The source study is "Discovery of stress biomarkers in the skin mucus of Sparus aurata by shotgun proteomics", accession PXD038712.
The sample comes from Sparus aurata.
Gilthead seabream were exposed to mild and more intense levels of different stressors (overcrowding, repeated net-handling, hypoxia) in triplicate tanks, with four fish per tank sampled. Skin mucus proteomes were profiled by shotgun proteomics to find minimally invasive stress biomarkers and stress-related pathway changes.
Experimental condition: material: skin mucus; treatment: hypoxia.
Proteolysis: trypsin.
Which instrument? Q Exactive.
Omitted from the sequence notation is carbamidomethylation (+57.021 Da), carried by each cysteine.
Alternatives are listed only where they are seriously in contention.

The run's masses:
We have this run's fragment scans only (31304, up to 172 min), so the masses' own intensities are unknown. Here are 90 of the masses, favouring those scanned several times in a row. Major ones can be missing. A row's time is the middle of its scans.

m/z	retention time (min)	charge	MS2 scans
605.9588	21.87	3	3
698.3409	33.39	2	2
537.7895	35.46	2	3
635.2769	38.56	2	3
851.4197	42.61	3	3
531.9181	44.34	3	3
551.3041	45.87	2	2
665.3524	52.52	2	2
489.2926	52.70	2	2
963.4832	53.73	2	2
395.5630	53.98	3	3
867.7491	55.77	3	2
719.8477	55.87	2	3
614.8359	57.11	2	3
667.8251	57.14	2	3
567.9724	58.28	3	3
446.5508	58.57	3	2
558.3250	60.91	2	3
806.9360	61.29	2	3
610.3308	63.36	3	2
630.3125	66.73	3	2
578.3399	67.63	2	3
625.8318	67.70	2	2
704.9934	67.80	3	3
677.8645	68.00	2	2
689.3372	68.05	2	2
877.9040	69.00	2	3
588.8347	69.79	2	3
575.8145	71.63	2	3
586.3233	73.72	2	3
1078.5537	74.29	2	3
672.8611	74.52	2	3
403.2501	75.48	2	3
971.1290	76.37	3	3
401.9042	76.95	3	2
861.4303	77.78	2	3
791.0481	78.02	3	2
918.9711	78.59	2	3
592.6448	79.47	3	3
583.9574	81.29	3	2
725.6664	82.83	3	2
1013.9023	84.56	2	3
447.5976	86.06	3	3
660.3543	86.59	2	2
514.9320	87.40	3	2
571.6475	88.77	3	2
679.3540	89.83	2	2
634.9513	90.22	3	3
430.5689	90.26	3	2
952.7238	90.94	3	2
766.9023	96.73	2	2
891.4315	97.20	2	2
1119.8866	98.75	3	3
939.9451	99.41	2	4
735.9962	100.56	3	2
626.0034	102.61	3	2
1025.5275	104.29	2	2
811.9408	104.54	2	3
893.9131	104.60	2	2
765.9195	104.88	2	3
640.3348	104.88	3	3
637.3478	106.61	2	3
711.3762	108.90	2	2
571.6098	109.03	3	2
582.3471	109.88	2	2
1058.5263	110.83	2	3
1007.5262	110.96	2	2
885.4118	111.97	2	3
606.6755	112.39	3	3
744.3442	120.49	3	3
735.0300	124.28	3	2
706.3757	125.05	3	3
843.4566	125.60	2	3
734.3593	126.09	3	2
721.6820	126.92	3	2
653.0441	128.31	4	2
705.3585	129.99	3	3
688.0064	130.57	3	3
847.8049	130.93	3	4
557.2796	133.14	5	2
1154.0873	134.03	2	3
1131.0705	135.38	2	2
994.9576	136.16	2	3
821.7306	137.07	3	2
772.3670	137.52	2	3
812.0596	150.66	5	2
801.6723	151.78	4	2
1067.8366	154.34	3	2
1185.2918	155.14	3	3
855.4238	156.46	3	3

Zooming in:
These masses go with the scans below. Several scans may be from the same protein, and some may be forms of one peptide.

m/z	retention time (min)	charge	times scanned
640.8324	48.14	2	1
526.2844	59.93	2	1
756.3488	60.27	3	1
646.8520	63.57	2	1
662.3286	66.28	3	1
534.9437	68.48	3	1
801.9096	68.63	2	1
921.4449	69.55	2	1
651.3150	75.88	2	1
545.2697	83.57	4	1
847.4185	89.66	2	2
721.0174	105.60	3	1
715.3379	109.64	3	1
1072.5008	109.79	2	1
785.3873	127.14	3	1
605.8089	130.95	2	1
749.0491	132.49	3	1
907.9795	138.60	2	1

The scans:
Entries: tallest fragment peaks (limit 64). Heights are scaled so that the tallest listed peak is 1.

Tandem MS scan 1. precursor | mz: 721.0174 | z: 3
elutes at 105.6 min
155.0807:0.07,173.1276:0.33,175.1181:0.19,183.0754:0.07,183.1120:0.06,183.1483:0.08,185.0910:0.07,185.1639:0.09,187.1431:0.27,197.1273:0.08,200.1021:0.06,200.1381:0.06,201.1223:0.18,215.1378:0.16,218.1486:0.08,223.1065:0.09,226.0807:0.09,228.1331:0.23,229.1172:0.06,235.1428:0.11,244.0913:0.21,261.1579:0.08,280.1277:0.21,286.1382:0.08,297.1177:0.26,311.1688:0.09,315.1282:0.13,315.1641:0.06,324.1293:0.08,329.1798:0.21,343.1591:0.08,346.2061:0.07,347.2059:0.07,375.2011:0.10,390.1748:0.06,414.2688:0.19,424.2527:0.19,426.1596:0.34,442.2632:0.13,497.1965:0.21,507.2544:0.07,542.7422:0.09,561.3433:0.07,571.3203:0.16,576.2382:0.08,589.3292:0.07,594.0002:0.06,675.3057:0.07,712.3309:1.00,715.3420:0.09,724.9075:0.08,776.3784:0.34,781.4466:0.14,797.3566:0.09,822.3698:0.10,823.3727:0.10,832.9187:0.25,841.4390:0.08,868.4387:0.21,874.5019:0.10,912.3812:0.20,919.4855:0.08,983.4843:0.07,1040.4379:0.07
Peptide: (-17.03)-QANEALKPLETFCDETRR - 90%
Protein: Leucine--tRNA ligase, cytoplasmic (LARS1, A0A671UWT6)
Peaks accounted for: 155.08 is a2, 175.12 is y1, 183.08 is b2, 297.12 is b3, 315.13 is int(ANE), 426.16 is b4, 442.26 is int(EALK), 497.20 is b5, 542.74 is y8(2+), 712.33 is y11(2+), 715.34 is precursor-NH3(3+), 776.38 is y12(2+), 832.92 is y13(2+), 868.44 is y14(2+)
Likely interfering peptide: YVSSGAGGAAAQDSLFVADHAY (3+), giving 390.17 is y3, 576.24 is y5, 675.31 is y6, 822.37 is y7

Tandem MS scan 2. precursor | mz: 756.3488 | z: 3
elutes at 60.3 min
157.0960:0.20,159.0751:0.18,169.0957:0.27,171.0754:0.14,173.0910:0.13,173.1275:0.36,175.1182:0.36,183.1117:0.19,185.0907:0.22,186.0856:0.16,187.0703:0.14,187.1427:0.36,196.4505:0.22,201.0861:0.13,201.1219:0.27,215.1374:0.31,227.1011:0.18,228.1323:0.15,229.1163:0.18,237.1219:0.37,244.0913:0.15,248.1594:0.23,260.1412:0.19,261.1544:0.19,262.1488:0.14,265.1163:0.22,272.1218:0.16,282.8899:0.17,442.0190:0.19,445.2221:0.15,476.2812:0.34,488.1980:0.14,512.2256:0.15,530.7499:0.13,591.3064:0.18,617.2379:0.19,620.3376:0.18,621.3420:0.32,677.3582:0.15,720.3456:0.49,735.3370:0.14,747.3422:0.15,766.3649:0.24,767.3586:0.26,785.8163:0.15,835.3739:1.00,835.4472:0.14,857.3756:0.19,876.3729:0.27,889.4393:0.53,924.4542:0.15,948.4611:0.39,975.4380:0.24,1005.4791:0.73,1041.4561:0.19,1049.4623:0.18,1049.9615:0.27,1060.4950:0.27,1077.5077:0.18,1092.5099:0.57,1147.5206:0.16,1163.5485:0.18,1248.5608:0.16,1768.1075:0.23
Peptide: MKPSSSEEVEASGLDEDTLSR - 99%
Protein: Nuclear factor of kappa light polypeptide gene enhancer in B-cells 2 (p49/p100) (nfkb2, A0A671Y1G4)
Peaks accounted for: 175.12 is y1, 260.14 is b2, 262.15 is y2, 272.12 is int(PSS), 476.28 is y4, 488.20 is int(PSSSE), 591.31 is y5, 617.24 is int(PSSSEE), 720.35 is y6, 835.37 is y7, 876.37 is b8, 948.46 is y8, 975.44 is b9, 1005.48 is y9, 1092.51 is y10, 1163.55 is y11

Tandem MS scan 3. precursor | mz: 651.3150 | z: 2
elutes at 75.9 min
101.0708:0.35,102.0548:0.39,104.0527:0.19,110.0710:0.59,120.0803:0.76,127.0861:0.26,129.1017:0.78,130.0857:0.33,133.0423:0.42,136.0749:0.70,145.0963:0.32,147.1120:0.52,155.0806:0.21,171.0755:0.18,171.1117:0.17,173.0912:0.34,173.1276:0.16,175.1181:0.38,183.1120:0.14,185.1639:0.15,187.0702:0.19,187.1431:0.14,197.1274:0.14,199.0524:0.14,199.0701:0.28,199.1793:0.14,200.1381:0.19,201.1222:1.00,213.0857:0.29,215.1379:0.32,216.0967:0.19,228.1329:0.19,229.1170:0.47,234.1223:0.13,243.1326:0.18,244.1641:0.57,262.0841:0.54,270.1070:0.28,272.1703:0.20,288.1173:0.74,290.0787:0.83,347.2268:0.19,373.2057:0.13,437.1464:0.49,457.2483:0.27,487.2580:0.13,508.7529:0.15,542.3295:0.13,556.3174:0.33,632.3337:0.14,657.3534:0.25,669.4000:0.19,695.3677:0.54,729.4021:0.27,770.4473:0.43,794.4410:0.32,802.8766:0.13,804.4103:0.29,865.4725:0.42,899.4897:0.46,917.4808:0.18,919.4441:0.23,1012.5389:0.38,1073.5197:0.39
Peptide: CEFAVGYQSLK - 99%
Protein: Leucine--tRNA ligase, cytoplasmic (LARS1, A0A671UWT6)
Peaks accounted for: 101.07 is imm. Q, 102.05 is imm. E, 120.08 is imm. F, 129.10 is y1-H2O, 130.09 is y1-NH3, 133.04 is a1, 136.07 is imm. Y, 147.11 is y1, 228.13 is int(AVG), 262.08 is a2, 290.08 is b2, 347.23 is y3, 437.15 is b3, 695.37 is y6, 794.44 is y7, 865.47 is y8, 1012.54 is y9

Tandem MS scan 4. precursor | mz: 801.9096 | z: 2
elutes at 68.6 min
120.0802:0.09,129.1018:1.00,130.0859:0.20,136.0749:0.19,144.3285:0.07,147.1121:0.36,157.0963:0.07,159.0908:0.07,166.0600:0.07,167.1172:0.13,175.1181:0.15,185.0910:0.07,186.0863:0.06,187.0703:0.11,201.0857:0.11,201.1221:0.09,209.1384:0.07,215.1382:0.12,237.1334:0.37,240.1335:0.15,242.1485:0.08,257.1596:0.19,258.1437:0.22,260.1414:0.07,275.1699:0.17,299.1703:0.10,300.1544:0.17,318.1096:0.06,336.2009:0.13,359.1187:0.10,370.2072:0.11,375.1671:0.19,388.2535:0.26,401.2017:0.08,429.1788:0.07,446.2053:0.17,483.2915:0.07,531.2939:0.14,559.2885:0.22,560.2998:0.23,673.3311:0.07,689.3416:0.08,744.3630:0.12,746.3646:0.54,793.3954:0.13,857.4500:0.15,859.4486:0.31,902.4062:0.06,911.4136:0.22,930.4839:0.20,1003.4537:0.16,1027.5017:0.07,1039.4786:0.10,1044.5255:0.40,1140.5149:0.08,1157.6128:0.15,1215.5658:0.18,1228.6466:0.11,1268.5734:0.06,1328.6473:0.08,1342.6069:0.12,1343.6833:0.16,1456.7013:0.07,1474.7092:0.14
Peptide: KMDAINALGEGDLQK - 99%
Protein: ST13 Hsp70 interacting protein (st13, A0A671VZB6)
Peaks accounted for: 129.10 is y1-H2O, 130.09 is y1-NH3, 147.11 is y1, 186.09 is int(NA), 187.07 is int(DA), 242.15 is int(LQ), 257.16 is y2-H2O, 258.14 is y2-NH3, 260.14 is b2, 275.17 is y2, 299.17 is int(AIN), 300.15 is int(DAI), 318.11 is int(MDA), 359.12 is int(GEGD), 370.21 is int(AINA), 375.17 is b3, 388.25 is y3, 429.18 is b4-NH3, 446.21 is b4, 531.29 is a5, 559.29 is b5, 560.30 is y5, 673.33 is b6, 689.34 is y6, 744.36 is b7, 746.36 is y7, 793.40 is precursor-NH3(2+), 857.45 is b8, 859.45 is y8, 930.48 is y9, 1027.50 is y10-NH3, 1044.53 is y10, 1157.61 is y11, 1215.57 is b12, 1228.65 is y12, 1328.65 is b13, 1343.68 is y13, 1456.70 is b14, 1474.71 is y14

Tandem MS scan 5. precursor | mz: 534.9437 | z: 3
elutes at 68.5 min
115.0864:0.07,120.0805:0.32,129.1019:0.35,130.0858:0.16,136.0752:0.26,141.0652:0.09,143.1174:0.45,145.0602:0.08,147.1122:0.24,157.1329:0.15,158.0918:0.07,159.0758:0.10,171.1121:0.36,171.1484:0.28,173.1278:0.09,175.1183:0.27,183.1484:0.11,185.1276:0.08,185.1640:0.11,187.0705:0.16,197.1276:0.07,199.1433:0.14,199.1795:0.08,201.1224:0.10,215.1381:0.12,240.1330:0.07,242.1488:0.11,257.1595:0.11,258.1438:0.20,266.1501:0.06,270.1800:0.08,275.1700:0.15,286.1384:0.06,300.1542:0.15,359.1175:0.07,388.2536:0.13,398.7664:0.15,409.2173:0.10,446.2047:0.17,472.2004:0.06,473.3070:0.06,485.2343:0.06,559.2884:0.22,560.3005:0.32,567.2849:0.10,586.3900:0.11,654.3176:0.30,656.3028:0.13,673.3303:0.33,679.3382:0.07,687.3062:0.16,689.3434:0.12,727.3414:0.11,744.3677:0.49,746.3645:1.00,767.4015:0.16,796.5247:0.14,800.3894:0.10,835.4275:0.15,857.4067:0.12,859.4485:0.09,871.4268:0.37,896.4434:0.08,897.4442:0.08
Same neutral mass as scan 4, at another charge and at about the same time. Shared peaks include that scan's b7, y1, y2, y3, y5, y6, y7 and y8.
Peptide: KMDAINALGEGDLQK - 99%
Protein: ST13 Hsp70 interacting protein (st13, A0A671VZB6)
Peaks accounted for: 129.10 is y1-H2O, 130.09 is y1-NH3, 147.11 is y1, 242.15 is int(ALG), 257.16 is y2-H2O, 258.14 is y2-NH3, 275.17 is y2, 286.14 is int(GDL), 300.15 is int(DAI), 359.12 is int(GEGD), 388.25 is y3, 446.20 is b4, 559.29 is b5, 560.30 is y5, 656.30 is b6-NH3, 673.33 is b6, 689.34 is y6, 727.34 is b7-NH3, 744.37 is b7, 746.36 is y7, 859.45 is y8, 897.44 is b9-NH3

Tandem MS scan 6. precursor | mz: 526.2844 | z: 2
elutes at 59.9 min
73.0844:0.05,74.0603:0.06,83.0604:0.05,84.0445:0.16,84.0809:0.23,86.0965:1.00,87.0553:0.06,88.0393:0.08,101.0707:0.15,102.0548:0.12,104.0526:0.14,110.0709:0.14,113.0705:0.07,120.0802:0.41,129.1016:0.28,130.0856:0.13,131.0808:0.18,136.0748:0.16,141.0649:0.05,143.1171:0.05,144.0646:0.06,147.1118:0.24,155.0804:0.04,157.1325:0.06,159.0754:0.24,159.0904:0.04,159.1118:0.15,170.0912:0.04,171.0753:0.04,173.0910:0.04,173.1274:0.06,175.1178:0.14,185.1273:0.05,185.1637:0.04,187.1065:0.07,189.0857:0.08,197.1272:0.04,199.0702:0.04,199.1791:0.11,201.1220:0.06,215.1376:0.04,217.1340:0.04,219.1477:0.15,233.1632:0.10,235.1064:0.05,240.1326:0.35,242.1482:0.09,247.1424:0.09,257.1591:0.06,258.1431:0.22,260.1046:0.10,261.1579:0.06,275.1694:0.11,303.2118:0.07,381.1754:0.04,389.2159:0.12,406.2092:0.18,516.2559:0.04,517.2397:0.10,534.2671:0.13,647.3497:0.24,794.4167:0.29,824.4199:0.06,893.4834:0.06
Peptide: ASVFIQMQK - 99%
Protein: ST13 Hsp70 interacting protein (st13, A0A671VZB6)
Peaks accounted for: 84.04 is imm. Q-NH3, 84.08 is imm. K-NH3, 86.10 is imm. L/I, 101.07 is imm. Q, 104.05 is imm. M, 120.08 is imm. F, 129.10 is y1-H2O, 130.09 is y1-NH3, 131.08 is a2, 141.06 is b2-H2O, 147.11 is y1, 159.08 is b2, 159.11 is int(SV-CO), 187.11 is int(SV), 219.15 is int(VF-CO), 233.16 is int(FI-CO), 240.13 is b3-H2O, 242.15 is int(IQ), 247.14 is int(VF), 257.16 is y2-H2O, 258.14 is b3, 260.10 is int(QM), 261.16 is int(FI), 275.17 is y2, 389.22 is int(FIQ), 406.21 is y3, 516.26 is y4-H2O, 517.24 is y4-NH3, 534.27 is y4, 647.35 is y5, 794.42 is y6, 893.48 is y7

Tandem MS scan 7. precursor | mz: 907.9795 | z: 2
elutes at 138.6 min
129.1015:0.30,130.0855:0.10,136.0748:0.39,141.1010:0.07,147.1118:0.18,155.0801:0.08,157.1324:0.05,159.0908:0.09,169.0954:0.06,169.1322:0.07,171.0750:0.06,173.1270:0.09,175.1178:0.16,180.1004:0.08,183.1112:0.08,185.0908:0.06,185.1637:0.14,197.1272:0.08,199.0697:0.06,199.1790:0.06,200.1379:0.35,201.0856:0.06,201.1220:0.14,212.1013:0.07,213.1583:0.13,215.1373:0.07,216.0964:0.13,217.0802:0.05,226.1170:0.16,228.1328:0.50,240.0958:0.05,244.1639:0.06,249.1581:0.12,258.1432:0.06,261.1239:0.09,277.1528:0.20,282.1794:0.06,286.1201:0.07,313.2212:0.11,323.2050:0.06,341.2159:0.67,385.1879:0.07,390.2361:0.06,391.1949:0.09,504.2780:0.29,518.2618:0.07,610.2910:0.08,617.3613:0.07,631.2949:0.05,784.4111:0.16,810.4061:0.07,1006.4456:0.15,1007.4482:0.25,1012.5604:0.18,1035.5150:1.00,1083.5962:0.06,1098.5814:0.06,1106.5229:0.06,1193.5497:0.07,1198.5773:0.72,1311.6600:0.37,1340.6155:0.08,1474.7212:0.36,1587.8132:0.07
Peptide: NLLYIYPQSLNFSSR - 99%
Protein: Dedicator of cytokinesis 6 (DOCK6, A0A671V0T5)
Peaks accounted for: 136.07 is imm. Y, 173.13 is int(SL-CO), 175.12 is y1, 183.11 is int(SL-H2O), 200.14 is a2, 201.12 is int(SL), 216.10 is int(QS), 226.12 is int(PQ), 228.13 is b2, 249.16 is int(LY-CO), 261.12 is int(YP), 277.15 is int(LY), 313.22 is a3, 323.21 is b3-H2O, 341.22 is b3, 390.24 is int(LLY), 504.28 is b4, 518.26 is y9(2+), 610.29 is y5, 617.36 is b5, 810.41 is y7, 1035.52 is y9, 1198.58 is y10, 1311.66 is y11, 1474.72 is y12, 1587.81 is y13

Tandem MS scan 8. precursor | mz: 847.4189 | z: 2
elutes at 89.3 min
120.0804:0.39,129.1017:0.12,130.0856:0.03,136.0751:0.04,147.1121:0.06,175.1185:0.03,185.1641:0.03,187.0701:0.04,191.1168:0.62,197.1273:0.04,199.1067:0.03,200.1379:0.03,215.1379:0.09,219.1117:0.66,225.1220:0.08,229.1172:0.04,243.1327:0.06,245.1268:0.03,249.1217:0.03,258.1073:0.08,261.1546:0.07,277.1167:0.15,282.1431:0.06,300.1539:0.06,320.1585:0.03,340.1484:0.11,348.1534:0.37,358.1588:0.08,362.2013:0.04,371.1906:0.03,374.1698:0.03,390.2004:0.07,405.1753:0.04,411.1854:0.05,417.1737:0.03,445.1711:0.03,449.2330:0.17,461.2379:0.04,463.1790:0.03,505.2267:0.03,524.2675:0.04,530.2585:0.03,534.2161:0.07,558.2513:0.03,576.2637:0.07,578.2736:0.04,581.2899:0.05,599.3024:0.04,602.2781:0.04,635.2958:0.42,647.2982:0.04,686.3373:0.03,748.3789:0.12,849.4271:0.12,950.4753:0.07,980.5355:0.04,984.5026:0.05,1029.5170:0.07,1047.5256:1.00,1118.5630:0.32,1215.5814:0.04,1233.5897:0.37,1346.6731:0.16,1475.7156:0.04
Peptide: AFELDAPTTIGESTNK - 99%
Protein: Leucine--tRNA ligase, cytoplasmic (LARS1, A0A671UWT6)
Peaks accounted for: 120.08 is imm. F, 129.10 is y1-H2O, 130.09 is y1-NH3, 147.11 is y1, 187.07 is int(DA), 191.12 is a2, 197.13 is int(TI-H2O), 199.11 is int(PT), 215.14 is int(TI), 219.11 is b2, 225.12 is int(EL-H2O), 229.12 is int(LD), 243.13 is int(EL), 249.12 is int(FE-CO), 261.15 is y2, 277.12 is int(FE), 300.15 is int(LDA), 320.16 is a3, 340.15 is int(ELD-H2O), 348.15 is b3, 358.16 is int(ELD), 362.20 is y3, 371.19 is int(APTT), 390.20 is int(FEL), 449.23 is y4, 461.24 is b4, 505.23 is int(FELD), 524.27 is y10(2+), 558.25 is b5-H2O, 576.26 is b5, 578.27 is y5, 599.30 is int(PTTIGE), 635.30 is y6, 647.30 is b6, 748.38 is y7, 849.43 is y8, 950.48 is y9, 1029.52 is y10-H2O, 1047.53 is y10, 1118.56 is y11, 1215.58 is y12-H2O, 1233.59 is y12, 1346.67 is y13, 1475.72 is y14

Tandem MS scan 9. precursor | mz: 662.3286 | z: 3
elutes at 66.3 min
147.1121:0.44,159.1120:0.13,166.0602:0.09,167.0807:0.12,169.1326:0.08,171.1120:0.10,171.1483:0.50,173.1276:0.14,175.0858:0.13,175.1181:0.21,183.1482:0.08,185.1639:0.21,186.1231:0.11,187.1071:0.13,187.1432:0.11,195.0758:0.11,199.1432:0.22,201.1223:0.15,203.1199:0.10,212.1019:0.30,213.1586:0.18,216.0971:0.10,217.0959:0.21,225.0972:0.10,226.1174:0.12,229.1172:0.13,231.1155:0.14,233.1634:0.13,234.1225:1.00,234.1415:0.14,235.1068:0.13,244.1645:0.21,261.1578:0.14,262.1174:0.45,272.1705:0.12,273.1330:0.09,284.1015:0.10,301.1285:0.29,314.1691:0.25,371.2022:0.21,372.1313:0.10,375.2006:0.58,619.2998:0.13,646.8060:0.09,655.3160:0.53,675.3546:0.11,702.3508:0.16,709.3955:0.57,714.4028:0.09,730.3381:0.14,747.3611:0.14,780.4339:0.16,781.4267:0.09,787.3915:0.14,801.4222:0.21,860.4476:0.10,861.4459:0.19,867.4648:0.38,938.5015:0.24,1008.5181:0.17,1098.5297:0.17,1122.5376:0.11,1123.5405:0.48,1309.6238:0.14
Peptide: NFLVSNPNCASAPQLHSK with an M+1 precursor - 90%
Protein: Periplakin (PPL, A0A671V0I1)
Peaks accounted for: 147.11 is y1, 159.11 is int(VS-CO), 185.16 is int(LV-CO), 187.11 is int(VS), 212.10 is int(NP), 213.16 is int(LV), 225.10 is int(HS), 226.12 is int(PQ), 233.16 is int(FL-CO), 234.12 is a2, 234.14 is y2, 261.16 is int(FL), 262.12 is b2, 371.20 is y3, 372.13 is int(PNC), 375.20 is b3, 646.81 is y12-NH3(2+), 655.32 is y12(2+), 709.40 is y6, 780.43 is y7, 867.46 is y8, 938.50 is y9, 1098.53 is y10, 1309.62 is y12
Likely interfering peptide: VVDFLQDQQTK (2+), giving 199.14 is b2, 314.17 is b3, 619.30 is y5, 747.36 is y6, 860.45 is y7, 1122.54 is y9

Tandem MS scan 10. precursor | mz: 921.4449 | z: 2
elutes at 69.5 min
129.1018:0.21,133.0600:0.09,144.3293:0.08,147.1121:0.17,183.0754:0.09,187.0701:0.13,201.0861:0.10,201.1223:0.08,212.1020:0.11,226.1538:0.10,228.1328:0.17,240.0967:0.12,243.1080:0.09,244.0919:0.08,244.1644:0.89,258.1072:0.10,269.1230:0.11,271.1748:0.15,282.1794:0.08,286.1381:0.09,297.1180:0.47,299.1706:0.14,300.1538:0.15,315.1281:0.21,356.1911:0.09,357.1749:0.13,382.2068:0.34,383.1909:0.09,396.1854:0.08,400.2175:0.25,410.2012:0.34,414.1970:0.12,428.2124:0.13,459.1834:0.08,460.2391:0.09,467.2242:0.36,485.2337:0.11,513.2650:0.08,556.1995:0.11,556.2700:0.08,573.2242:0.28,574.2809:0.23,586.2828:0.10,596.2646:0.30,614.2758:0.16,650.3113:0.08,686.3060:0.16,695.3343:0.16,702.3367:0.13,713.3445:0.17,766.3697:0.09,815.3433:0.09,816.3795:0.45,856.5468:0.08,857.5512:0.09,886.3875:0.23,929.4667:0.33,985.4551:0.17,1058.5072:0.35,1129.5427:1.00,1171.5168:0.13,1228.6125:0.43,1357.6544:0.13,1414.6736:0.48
Peptide: EAGGLGEVAEINQNTDPK - 99%
Protein: C1q domain-containing protein (A0A671X089)
Peaks accounted for: 129.10 is y1-H2O, 147.11 is y1, 183.08 is b2-H2O, 187.07 is int(GE), 201.09 is b2, 226.15 is y2-H2O, 228.13 is int(IN), 240.10 is b3-H2O, 243.11 is int(NQ), 244.16 is y2, 258.11 is b3, 286.14 is int(GEV), 297.12 is b4-H2O, 299.17 is int(AGGL), 300.15 is int(LGE), 315.13 is b4, 356.19 is int(INQ), 357.17 is int(EIN), 400.22 is a5, 410.20 is b5-H2O, 428.21 is b5, 459.18 is int(QNTD), 460.24 is y4, 467.22 is b6-H2O, 485.23 is b6, 556.27 is y5-H2O, 574.28 is y5, 586.28 is a7, 596.26 is b7-H2O, 614.28 is b7, 695.33 is b8-H2O, 702.34 is y6, 713.34 is b8, 766.37 is b9-H2O, 816.38 is y7, 929.47 is y8, 1058.51 is y9, 1129.54 is y10, 1228.61 is y11, 1357.65 is y12, 1414.67 is y13

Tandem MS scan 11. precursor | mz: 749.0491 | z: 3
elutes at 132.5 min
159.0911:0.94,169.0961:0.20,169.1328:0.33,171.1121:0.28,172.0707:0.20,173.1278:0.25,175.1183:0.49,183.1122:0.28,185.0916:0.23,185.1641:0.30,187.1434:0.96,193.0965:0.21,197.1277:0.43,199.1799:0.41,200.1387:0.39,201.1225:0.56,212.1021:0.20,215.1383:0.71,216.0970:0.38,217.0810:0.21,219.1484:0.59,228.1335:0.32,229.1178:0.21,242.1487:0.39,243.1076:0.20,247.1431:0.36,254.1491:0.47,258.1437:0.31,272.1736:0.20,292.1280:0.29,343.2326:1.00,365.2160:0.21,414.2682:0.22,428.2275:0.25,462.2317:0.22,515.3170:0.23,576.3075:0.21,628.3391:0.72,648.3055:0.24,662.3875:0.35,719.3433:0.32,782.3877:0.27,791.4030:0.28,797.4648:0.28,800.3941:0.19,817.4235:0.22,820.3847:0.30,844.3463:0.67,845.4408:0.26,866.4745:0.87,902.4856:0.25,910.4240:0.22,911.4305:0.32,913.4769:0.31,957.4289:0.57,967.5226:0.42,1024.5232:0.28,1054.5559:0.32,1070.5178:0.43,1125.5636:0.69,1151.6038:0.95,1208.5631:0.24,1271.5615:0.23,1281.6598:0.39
Peptide: VFTNIGNAYNPSTGFFTAPVK - 99%
Protein: C1q domain-containing protein (A0A671X089)
Peaks accounted for: 219.15 is a2, 243.11 is int(GNA), 247.14 is b2, 343.23 is y3, 414.27 is y4, 462.23 is b4, 515.32 is y5, 576.31 is y11(2+), 662.39 is y6, 800.39 is b8-NH3, 817.42 is b8, 866.47 is y8, 967.52 is y9, 1054.56 is y10, 1151.60 is y11

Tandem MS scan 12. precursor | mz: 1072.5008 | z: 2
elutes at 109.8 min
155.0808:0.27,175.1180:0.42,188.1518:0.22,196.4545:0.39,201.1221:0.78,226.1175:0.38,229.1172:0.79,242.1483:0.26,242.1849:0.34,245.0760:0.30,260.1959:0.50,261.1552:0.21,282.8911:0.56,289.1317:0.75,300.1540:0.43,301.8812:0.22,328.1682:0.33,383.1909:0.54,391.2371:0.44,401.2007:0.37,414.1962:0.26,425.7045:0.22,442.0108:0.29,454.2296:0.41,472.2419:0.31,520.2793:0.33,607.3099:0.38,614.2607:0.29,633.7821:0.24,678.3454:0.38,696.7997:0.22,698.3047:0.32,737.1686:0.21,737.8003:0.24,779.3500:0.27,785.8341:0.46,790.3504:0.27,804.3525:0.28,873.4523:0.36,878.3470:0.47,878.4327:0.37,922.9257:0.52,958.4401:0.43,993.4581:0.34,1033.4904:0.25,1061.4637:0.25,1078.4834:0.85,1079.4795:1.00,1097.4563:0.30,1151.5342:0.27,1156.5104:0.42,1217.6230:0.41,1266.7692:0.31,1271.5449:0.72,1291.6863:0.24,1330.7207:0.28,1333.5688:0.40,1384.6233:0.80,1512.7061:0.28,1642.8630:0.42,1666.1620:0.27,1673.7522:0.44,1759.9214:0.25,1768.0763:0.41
Peptide: DLATACKLDYDEAASEMLK - 99%
Protein: ST13 Hsp70 interacting protein (st13, A0A671VZB6)
Peaks accounted for: 201.12 is a2, 229.12 is b2, 242.18 is y2-H2O, 245.08 is int(DE), 260.20 is y2, 289.13 is int(CK), 300.15 is b3, 383.19 is b4-H2O, 391.24 is y3, 401.20 is b4, 454.23 is b5-H2O, 472.24 is b5, 520.28 is y4, 607.31 is y5, 614.26 is b6-H2O, 633.78 is b11(2+), 678.35 is y6, 698.30 is b12(2+), 804.35 is b15-NH3(2+), 873.45 is b8, 878.43 is y8, 922.93 is y16(2+), 958.44 is y17(2+), 993.46 is y9, 1151.53 is b10, 1156.51 is y10, 1271.54 is y11, 1384.62 is y12, 1512.71 is y13

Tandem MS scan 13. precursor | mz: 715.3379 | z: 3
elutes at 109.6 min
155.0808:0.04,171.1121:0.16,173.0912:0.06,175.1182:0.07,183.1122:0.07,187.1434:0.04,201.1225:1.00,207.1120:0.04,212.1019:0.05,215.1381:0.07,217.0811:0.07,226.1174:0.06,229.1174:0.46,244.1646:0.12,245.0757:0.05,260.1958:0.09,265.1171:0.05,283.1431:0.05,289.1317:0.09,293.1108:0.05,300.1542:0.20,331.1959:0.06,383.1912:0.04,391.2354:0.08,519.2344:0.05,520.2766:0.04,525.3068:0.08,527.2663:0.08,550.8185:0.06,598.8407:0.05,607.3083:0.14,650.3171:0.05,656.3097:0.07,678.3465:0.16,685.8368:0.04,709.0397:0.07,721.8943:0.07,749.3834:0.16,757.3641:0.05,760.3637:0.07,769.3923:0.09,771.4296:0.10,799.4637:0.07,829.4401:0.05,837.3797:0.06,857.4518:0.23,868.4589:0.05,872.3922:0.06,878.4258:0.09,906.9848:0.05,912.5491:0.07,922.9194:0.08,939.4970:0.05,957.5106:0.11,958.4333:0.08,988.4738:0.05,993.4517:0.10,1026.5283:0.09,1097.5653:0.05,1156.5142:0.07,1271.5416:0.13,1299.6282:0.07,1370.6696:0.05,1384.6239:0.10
Same neutral mass as scan 12, at another charge and at about the same time. Shared peaks include that scan's y6, y8, y9, y10, y11, y12, y16(2+) and y17(2+).
Peptide: DLATACKLDYDEAASEMLK - 99%
Protein: ST13 Hsp70 interacting protein (st13, A0A671VZB6)
Peaks accounted for: 155.08 is int(AT-H2O), 173.09 is int(AT), 201.12 is a2, 217.08 is int(SE), 229.12 is b2, 245.08 is int(DE), 260.20 is y2, 289.13 is int(CK), 300.15 is b3, 383.19 is b4-H2O, 391.24 is y3, 520.28 is y4, 607.31 is y5, 678.35 is y6, 749.38 is y7, 760.36 is b7, 872.39 is y15(2+), 878.43 is y8, 922.92 is y16(2+), 958.43 is y17(2+), 988.47 is b9, 993.45 is y9, 1156.51 is y10, 1271.54 is y11, 1384.62 is y12

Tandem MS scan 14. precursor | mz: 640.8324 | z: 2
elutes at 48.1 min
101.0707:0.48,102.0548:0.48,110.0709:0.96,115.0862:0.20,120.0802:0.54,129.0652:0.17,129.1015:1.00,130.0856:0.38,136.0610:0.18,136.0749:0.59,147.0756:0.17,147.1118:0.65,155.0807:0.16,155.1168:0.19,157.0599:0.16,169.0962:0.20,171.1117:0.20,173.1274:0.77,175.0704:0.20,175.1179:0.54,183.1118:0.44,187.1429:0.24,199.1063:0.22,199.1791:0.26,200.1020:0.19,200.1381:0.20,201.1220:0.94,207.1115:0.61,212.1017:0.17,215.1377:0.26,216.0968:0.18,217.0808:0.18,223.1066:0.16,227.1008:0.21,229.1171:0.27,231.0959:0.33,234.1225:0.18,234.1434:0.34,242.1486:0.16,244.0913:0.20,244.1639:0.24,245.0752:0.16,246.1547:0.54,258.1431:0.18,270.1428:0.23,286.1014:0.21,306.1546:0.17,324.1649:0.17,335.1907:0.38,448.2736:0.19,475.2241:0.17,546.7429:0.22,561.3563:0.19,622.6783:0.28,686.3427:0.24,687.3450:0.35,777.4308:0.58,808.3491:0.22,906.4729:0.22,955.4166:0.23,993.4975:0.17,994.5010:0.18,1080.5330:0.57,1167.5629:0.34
Peptide: LSSSESELLTSK - 99%
Protein: a variant or close relative of C1q domain-containing protein (A0A671X089)
Peaks accounted for: 102.05 is imm. E, 129.10 is y1-H2O, 130.09 is y1-NH3, 147.11 is y1, 173.13 is a2, 183.11 is b2-H2O, 201.12 is b2, 234.14 is y2, 270.14 is b3-H2O, 335.19 is y3, 448.27 is y4, 561.36 is y5, 777.43 is y7, 906.47 is y8, 993.50 is y9, 994.50 is y9 iso1, 1080.53 is y10, 1167.56 is y11

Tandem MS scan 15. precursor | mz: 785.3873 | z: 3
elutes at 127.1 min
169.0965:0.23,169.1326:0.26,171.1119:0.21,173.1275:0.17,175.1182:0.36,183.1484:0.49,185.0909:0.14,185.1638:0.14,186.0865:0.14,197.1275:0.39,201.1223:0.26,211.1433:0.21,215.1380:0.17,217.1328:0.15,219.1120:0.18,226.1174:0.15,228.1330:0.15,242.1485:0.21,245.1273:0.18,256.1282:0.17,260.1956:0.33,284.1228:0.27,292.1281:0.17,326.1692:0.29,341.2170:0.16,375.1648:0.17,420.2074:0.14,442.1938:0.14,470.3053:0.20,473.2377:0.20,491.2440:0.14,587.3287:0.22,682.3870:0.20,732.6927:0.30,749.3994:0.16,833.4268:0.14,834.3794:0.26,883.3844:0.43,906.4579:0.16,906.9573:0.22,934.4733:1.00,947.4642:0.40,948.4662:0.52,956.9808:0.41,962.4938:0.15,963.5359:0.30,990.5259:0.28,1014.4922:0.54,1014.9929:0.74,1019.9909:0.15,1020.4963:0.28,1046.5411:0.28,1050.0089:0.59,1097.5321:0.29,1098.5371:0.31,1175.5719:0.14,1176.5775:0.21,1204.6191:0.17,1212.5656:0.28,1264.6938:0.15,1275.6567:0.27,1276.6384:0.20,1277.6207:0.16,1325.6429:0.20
Peptide: TGPADTFNDRVFASEMNAGILK - 90%
Protein: Leucine--tRNA ligase, cytoplasmic (LARS1, A0A671UWT6)
Peaks accounted for: 226.12 is int(GPA), 228.13 is a3, 242.15 is int(AGI), 256.13 is b3, 260.20 is y2, 284.12 is int(PAD), 442.19 is b5, 473.24 is y9-NH3(2+), 732.69 is y20(3+), 906.46 is y16(2+), 906.96 is y16(2+) iso1, 948.47 is y17-NH3(2+), 956.98 is y17(2+), 962.49 is y9, 1014.49 is y18(2+), 1014.99 is y18(2+) iso1, 1050.01 is y19(2+), 1098.54 is y20(2+)

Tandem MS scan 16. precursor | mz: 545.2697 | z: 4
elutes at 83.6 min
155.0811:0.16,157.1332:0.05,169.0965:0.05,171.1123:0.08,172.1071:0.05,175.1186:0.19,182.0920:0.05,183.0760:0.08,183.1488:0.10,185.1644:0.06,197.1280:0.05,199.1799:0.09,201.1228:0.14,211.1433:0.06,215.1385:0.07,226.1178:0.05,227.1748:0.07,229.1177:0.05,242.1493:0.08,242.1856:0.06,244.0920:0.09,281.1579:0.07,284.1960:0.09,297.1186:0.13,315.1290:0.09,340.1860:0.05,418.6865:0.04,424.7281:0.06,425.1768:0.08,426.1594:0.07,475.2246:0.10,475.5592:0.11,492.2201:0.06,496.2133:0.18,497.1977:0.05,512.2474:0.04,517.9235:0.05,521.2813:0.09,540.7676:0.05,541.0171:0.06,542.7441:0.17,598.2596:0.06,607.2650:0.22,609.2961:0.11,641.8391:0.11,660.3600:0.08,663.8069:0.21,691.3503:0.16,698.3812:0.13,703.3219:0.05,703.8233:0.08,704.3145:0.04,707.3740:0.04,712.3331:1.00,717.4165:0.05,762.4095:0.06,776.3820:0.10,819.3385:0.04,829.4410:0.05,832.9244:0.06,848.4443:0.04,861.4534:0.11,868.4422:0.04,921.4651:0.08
Relative to scan 1, the neutral mass is about 17.02 Da heavier. Recurring here: that scan's y1, y8(2+), y11(2+), y12(2+), y13(2+) and y14(2+).
Peptide: QANEALKPLETFCDETRR - 99%
Protein: Leucine--tRNA ligase, cytoplasmic (LARS1, A0A671UWT6)
Peaks accounted for: 172.11 is a2, 175.12 is y1, 182.09 is b2-H2O, 183.08 is b2-NH3, 183.15 is int(PL-CO), 211.14 is int(PL), 226.12 is y5(3+), 242.19 is int(LK), 244.09 is int(NE), 281.16 is y4(2+), 297.12 is b3-NH3, 315.13 is int(ANE), 340.19 is int(PLE), 418.69 is y6(2+), 425.18 is b4-H2O, 426.16 is b4-NH3, 475.22 is y11(3+), 475.56 is y11(3+) iso1, 492.22 is y7(2+), 496.21 is b5-H2O, 497.20 is b5-NH3, 517.92 is y12(3+), 540.77 is precursor-H2O(4+), 541.02 is precursor-NH3(4+), 542.74 is y8(2+), 598.26 is y9-H2O(2+), 607.27 is y9(2+), 609.30 is b6-H2O, 663.81 is y10(2+), 703.32 is y11-H2O(2+), 703.82 is y11-NH3(2+), 712.33 is y11(2+), 776.38 is y12(2+), 819.34 is y6-NH3, 832.92 is y13(2+), 868.44 is y14(2+)

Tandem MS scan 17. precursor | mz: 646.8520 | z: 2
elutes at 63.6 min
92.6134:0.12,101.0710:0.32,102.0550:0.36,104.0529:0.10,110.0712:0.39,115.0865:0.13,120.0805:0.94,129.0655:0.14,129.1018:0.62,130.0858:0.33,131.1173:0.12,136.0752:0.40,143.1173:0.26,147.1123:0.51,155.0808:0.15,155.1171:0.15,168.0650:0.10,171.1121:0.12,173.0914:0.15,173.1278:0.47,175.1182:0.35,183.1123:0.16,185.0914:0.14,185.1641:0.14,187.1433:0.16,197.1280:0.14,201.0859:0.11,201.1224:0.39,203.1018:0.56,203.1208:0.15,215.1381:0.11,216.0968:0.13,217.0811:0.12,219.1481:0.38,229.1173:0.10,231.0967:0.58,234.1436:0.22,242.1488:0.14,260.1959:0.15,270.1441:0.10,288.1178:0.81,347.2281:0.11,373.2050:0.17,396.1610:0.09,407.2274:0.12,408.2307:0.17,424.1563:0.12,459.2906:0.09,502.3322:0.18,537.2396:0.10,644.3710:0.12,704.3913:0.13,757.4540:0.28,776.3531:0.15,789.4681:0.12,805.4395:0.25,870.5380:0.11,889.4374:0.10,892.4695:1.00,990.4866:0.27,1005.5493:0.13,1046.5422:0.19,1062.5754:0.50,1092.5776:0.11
Peptide: LSSSESELLISK - 99%
Protein: C1q domain-containing protein (A0A671X089)
Peaks accounted for: 102.06 is imm. E, 129.10 is y1-H2O, 130.09 is y1-NH3, 147.11 is y1, 173.13 is a2, 183.11 is b2-H2O, 201.12 is b2, 234.14 is y2, 270.14 is b3-H2O, 347.23 is y3, 789.47 is y7, 1005.55 is y9, 1092.58 is y10

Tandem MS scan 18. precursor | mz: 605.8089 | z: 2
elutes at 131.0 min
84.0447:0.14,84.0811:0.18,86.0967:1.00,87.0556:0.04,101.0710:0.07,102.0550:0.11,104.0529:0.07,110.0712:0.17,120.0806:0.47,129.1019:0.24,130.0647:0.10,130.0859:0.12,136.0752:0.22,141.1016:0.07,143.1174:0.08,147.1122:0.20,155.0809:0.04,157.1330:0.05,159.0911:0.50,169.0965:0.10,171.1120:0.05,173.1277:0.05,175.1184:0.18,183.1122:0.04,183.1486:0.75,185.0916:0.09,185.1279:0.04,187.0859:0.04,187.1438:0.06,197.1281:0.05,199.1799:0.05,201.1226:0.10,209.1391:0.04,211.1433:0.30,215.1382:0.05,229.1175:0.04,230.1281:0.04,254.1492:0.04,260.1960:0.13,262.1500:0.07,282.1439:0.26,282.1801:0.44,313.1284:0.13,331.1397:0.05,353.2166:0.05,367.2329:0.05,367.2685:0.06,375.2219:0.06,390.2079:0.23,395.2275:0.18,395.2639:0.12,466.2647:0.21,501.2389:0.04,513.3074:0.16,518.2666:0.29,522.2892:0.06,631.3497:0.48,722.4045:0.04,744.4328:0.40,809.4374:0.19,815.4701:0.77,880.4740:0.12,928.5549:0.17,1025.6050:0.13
Peptide: GSWASSIFDLK - 99%
Protein: Dedicator of cytokinesis 6 (DOCK6, A0A671V0T5)
Peaks accounted for: 84.08 is imm. K-NH3, 86.10 is imm. L/I, 120.08 is imm. F, 129.10 is y1-H2O, 130.09 is y1-NH3, 147.11 is y1, 159.09 is imm. W, 260.20 is y2, 313.13 is b3-H2O, 331.14 is b3, 375.22 is y3, 522.29 is y4, 722.40 is y6, 809.44 is y7, 880.47 is y8

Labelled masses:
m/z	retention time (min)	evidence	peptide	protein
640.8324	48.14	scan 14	LSSSESELLTSK	a variant or close relative of C1q domain-containing protein (A0A671X089)
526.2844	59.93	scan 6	ASVFIQMQK	st13
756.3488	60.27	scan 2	MKPSSSEEVEASGLDEDTLSR	nfkb2
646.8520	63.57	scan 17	LSSSESELLISK	C1q domain-containing protein (A0A671X089)
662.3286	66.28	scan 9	NFLVSNPNCASAPQLHSK with an M+1 precursor	PPL
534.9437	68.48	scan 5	KMDAINALGEGDLQK	st13
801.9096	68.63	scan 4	KMDAINALGEGDLQK	st13
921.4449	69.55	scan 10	EAGGLGEVAEINQNTDPK	C1q domain-containing protein (A0A671X089)
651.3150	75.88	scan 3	CEFAVGYQSLK	LARS1
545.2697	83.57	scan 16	QANEALKPLETFCDETRR	LARS1
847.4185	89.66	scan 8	AFELDAPTTIGESTNK	LARS1
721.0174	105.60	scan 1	(-17.03)-QANEALKPLETFCDETRR	LARS1
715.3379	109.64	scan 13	DLATACKLDYDEAASEMLK	st13
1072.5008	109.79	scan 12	DLATACKLDYDEAASEMLK	st13
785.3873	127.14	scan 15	TGPADTFNDRVFASEMNAGILK	LARS1
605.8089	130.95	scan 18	GSWASSIFDLK	DOCK6
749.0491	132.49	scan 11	VFTNIGNAYNPSTGFFTAPVK	C1q domain-containing protein (A0A671X089)
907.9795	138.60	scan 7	NLLYIYPQSLNFSSR	DOCK6

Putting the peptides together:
- Scans 1, 3, 8, 15 and 16: 4 peptides of Leucine--tRNA ligase, cytoplasmic (LARS1, A0A671UWT6). These scans cover residues 29-44, 71-81, 552-569 and 796-817 of its 1186 residues.
- Scans 4, 5, 6, 12 and 13: 3 peptides of ST13 Hsp70 interacting protein (st13, A0A671VZB6). These scans cover residues 123-137, 160-168 and 209-227 of its 366 residues.
- Scans 7 and 18: 2 peptides of Dedicator of cytokinesis 6 (DOCK6, A0A671V0T5). These scans cover residues 180-190 and 546-560 of its 2098 residues.
- Scans 10, 11, 14 and 17: 4 peptides of C1q domain-containing protein (A0A671X089) or of its close relatives.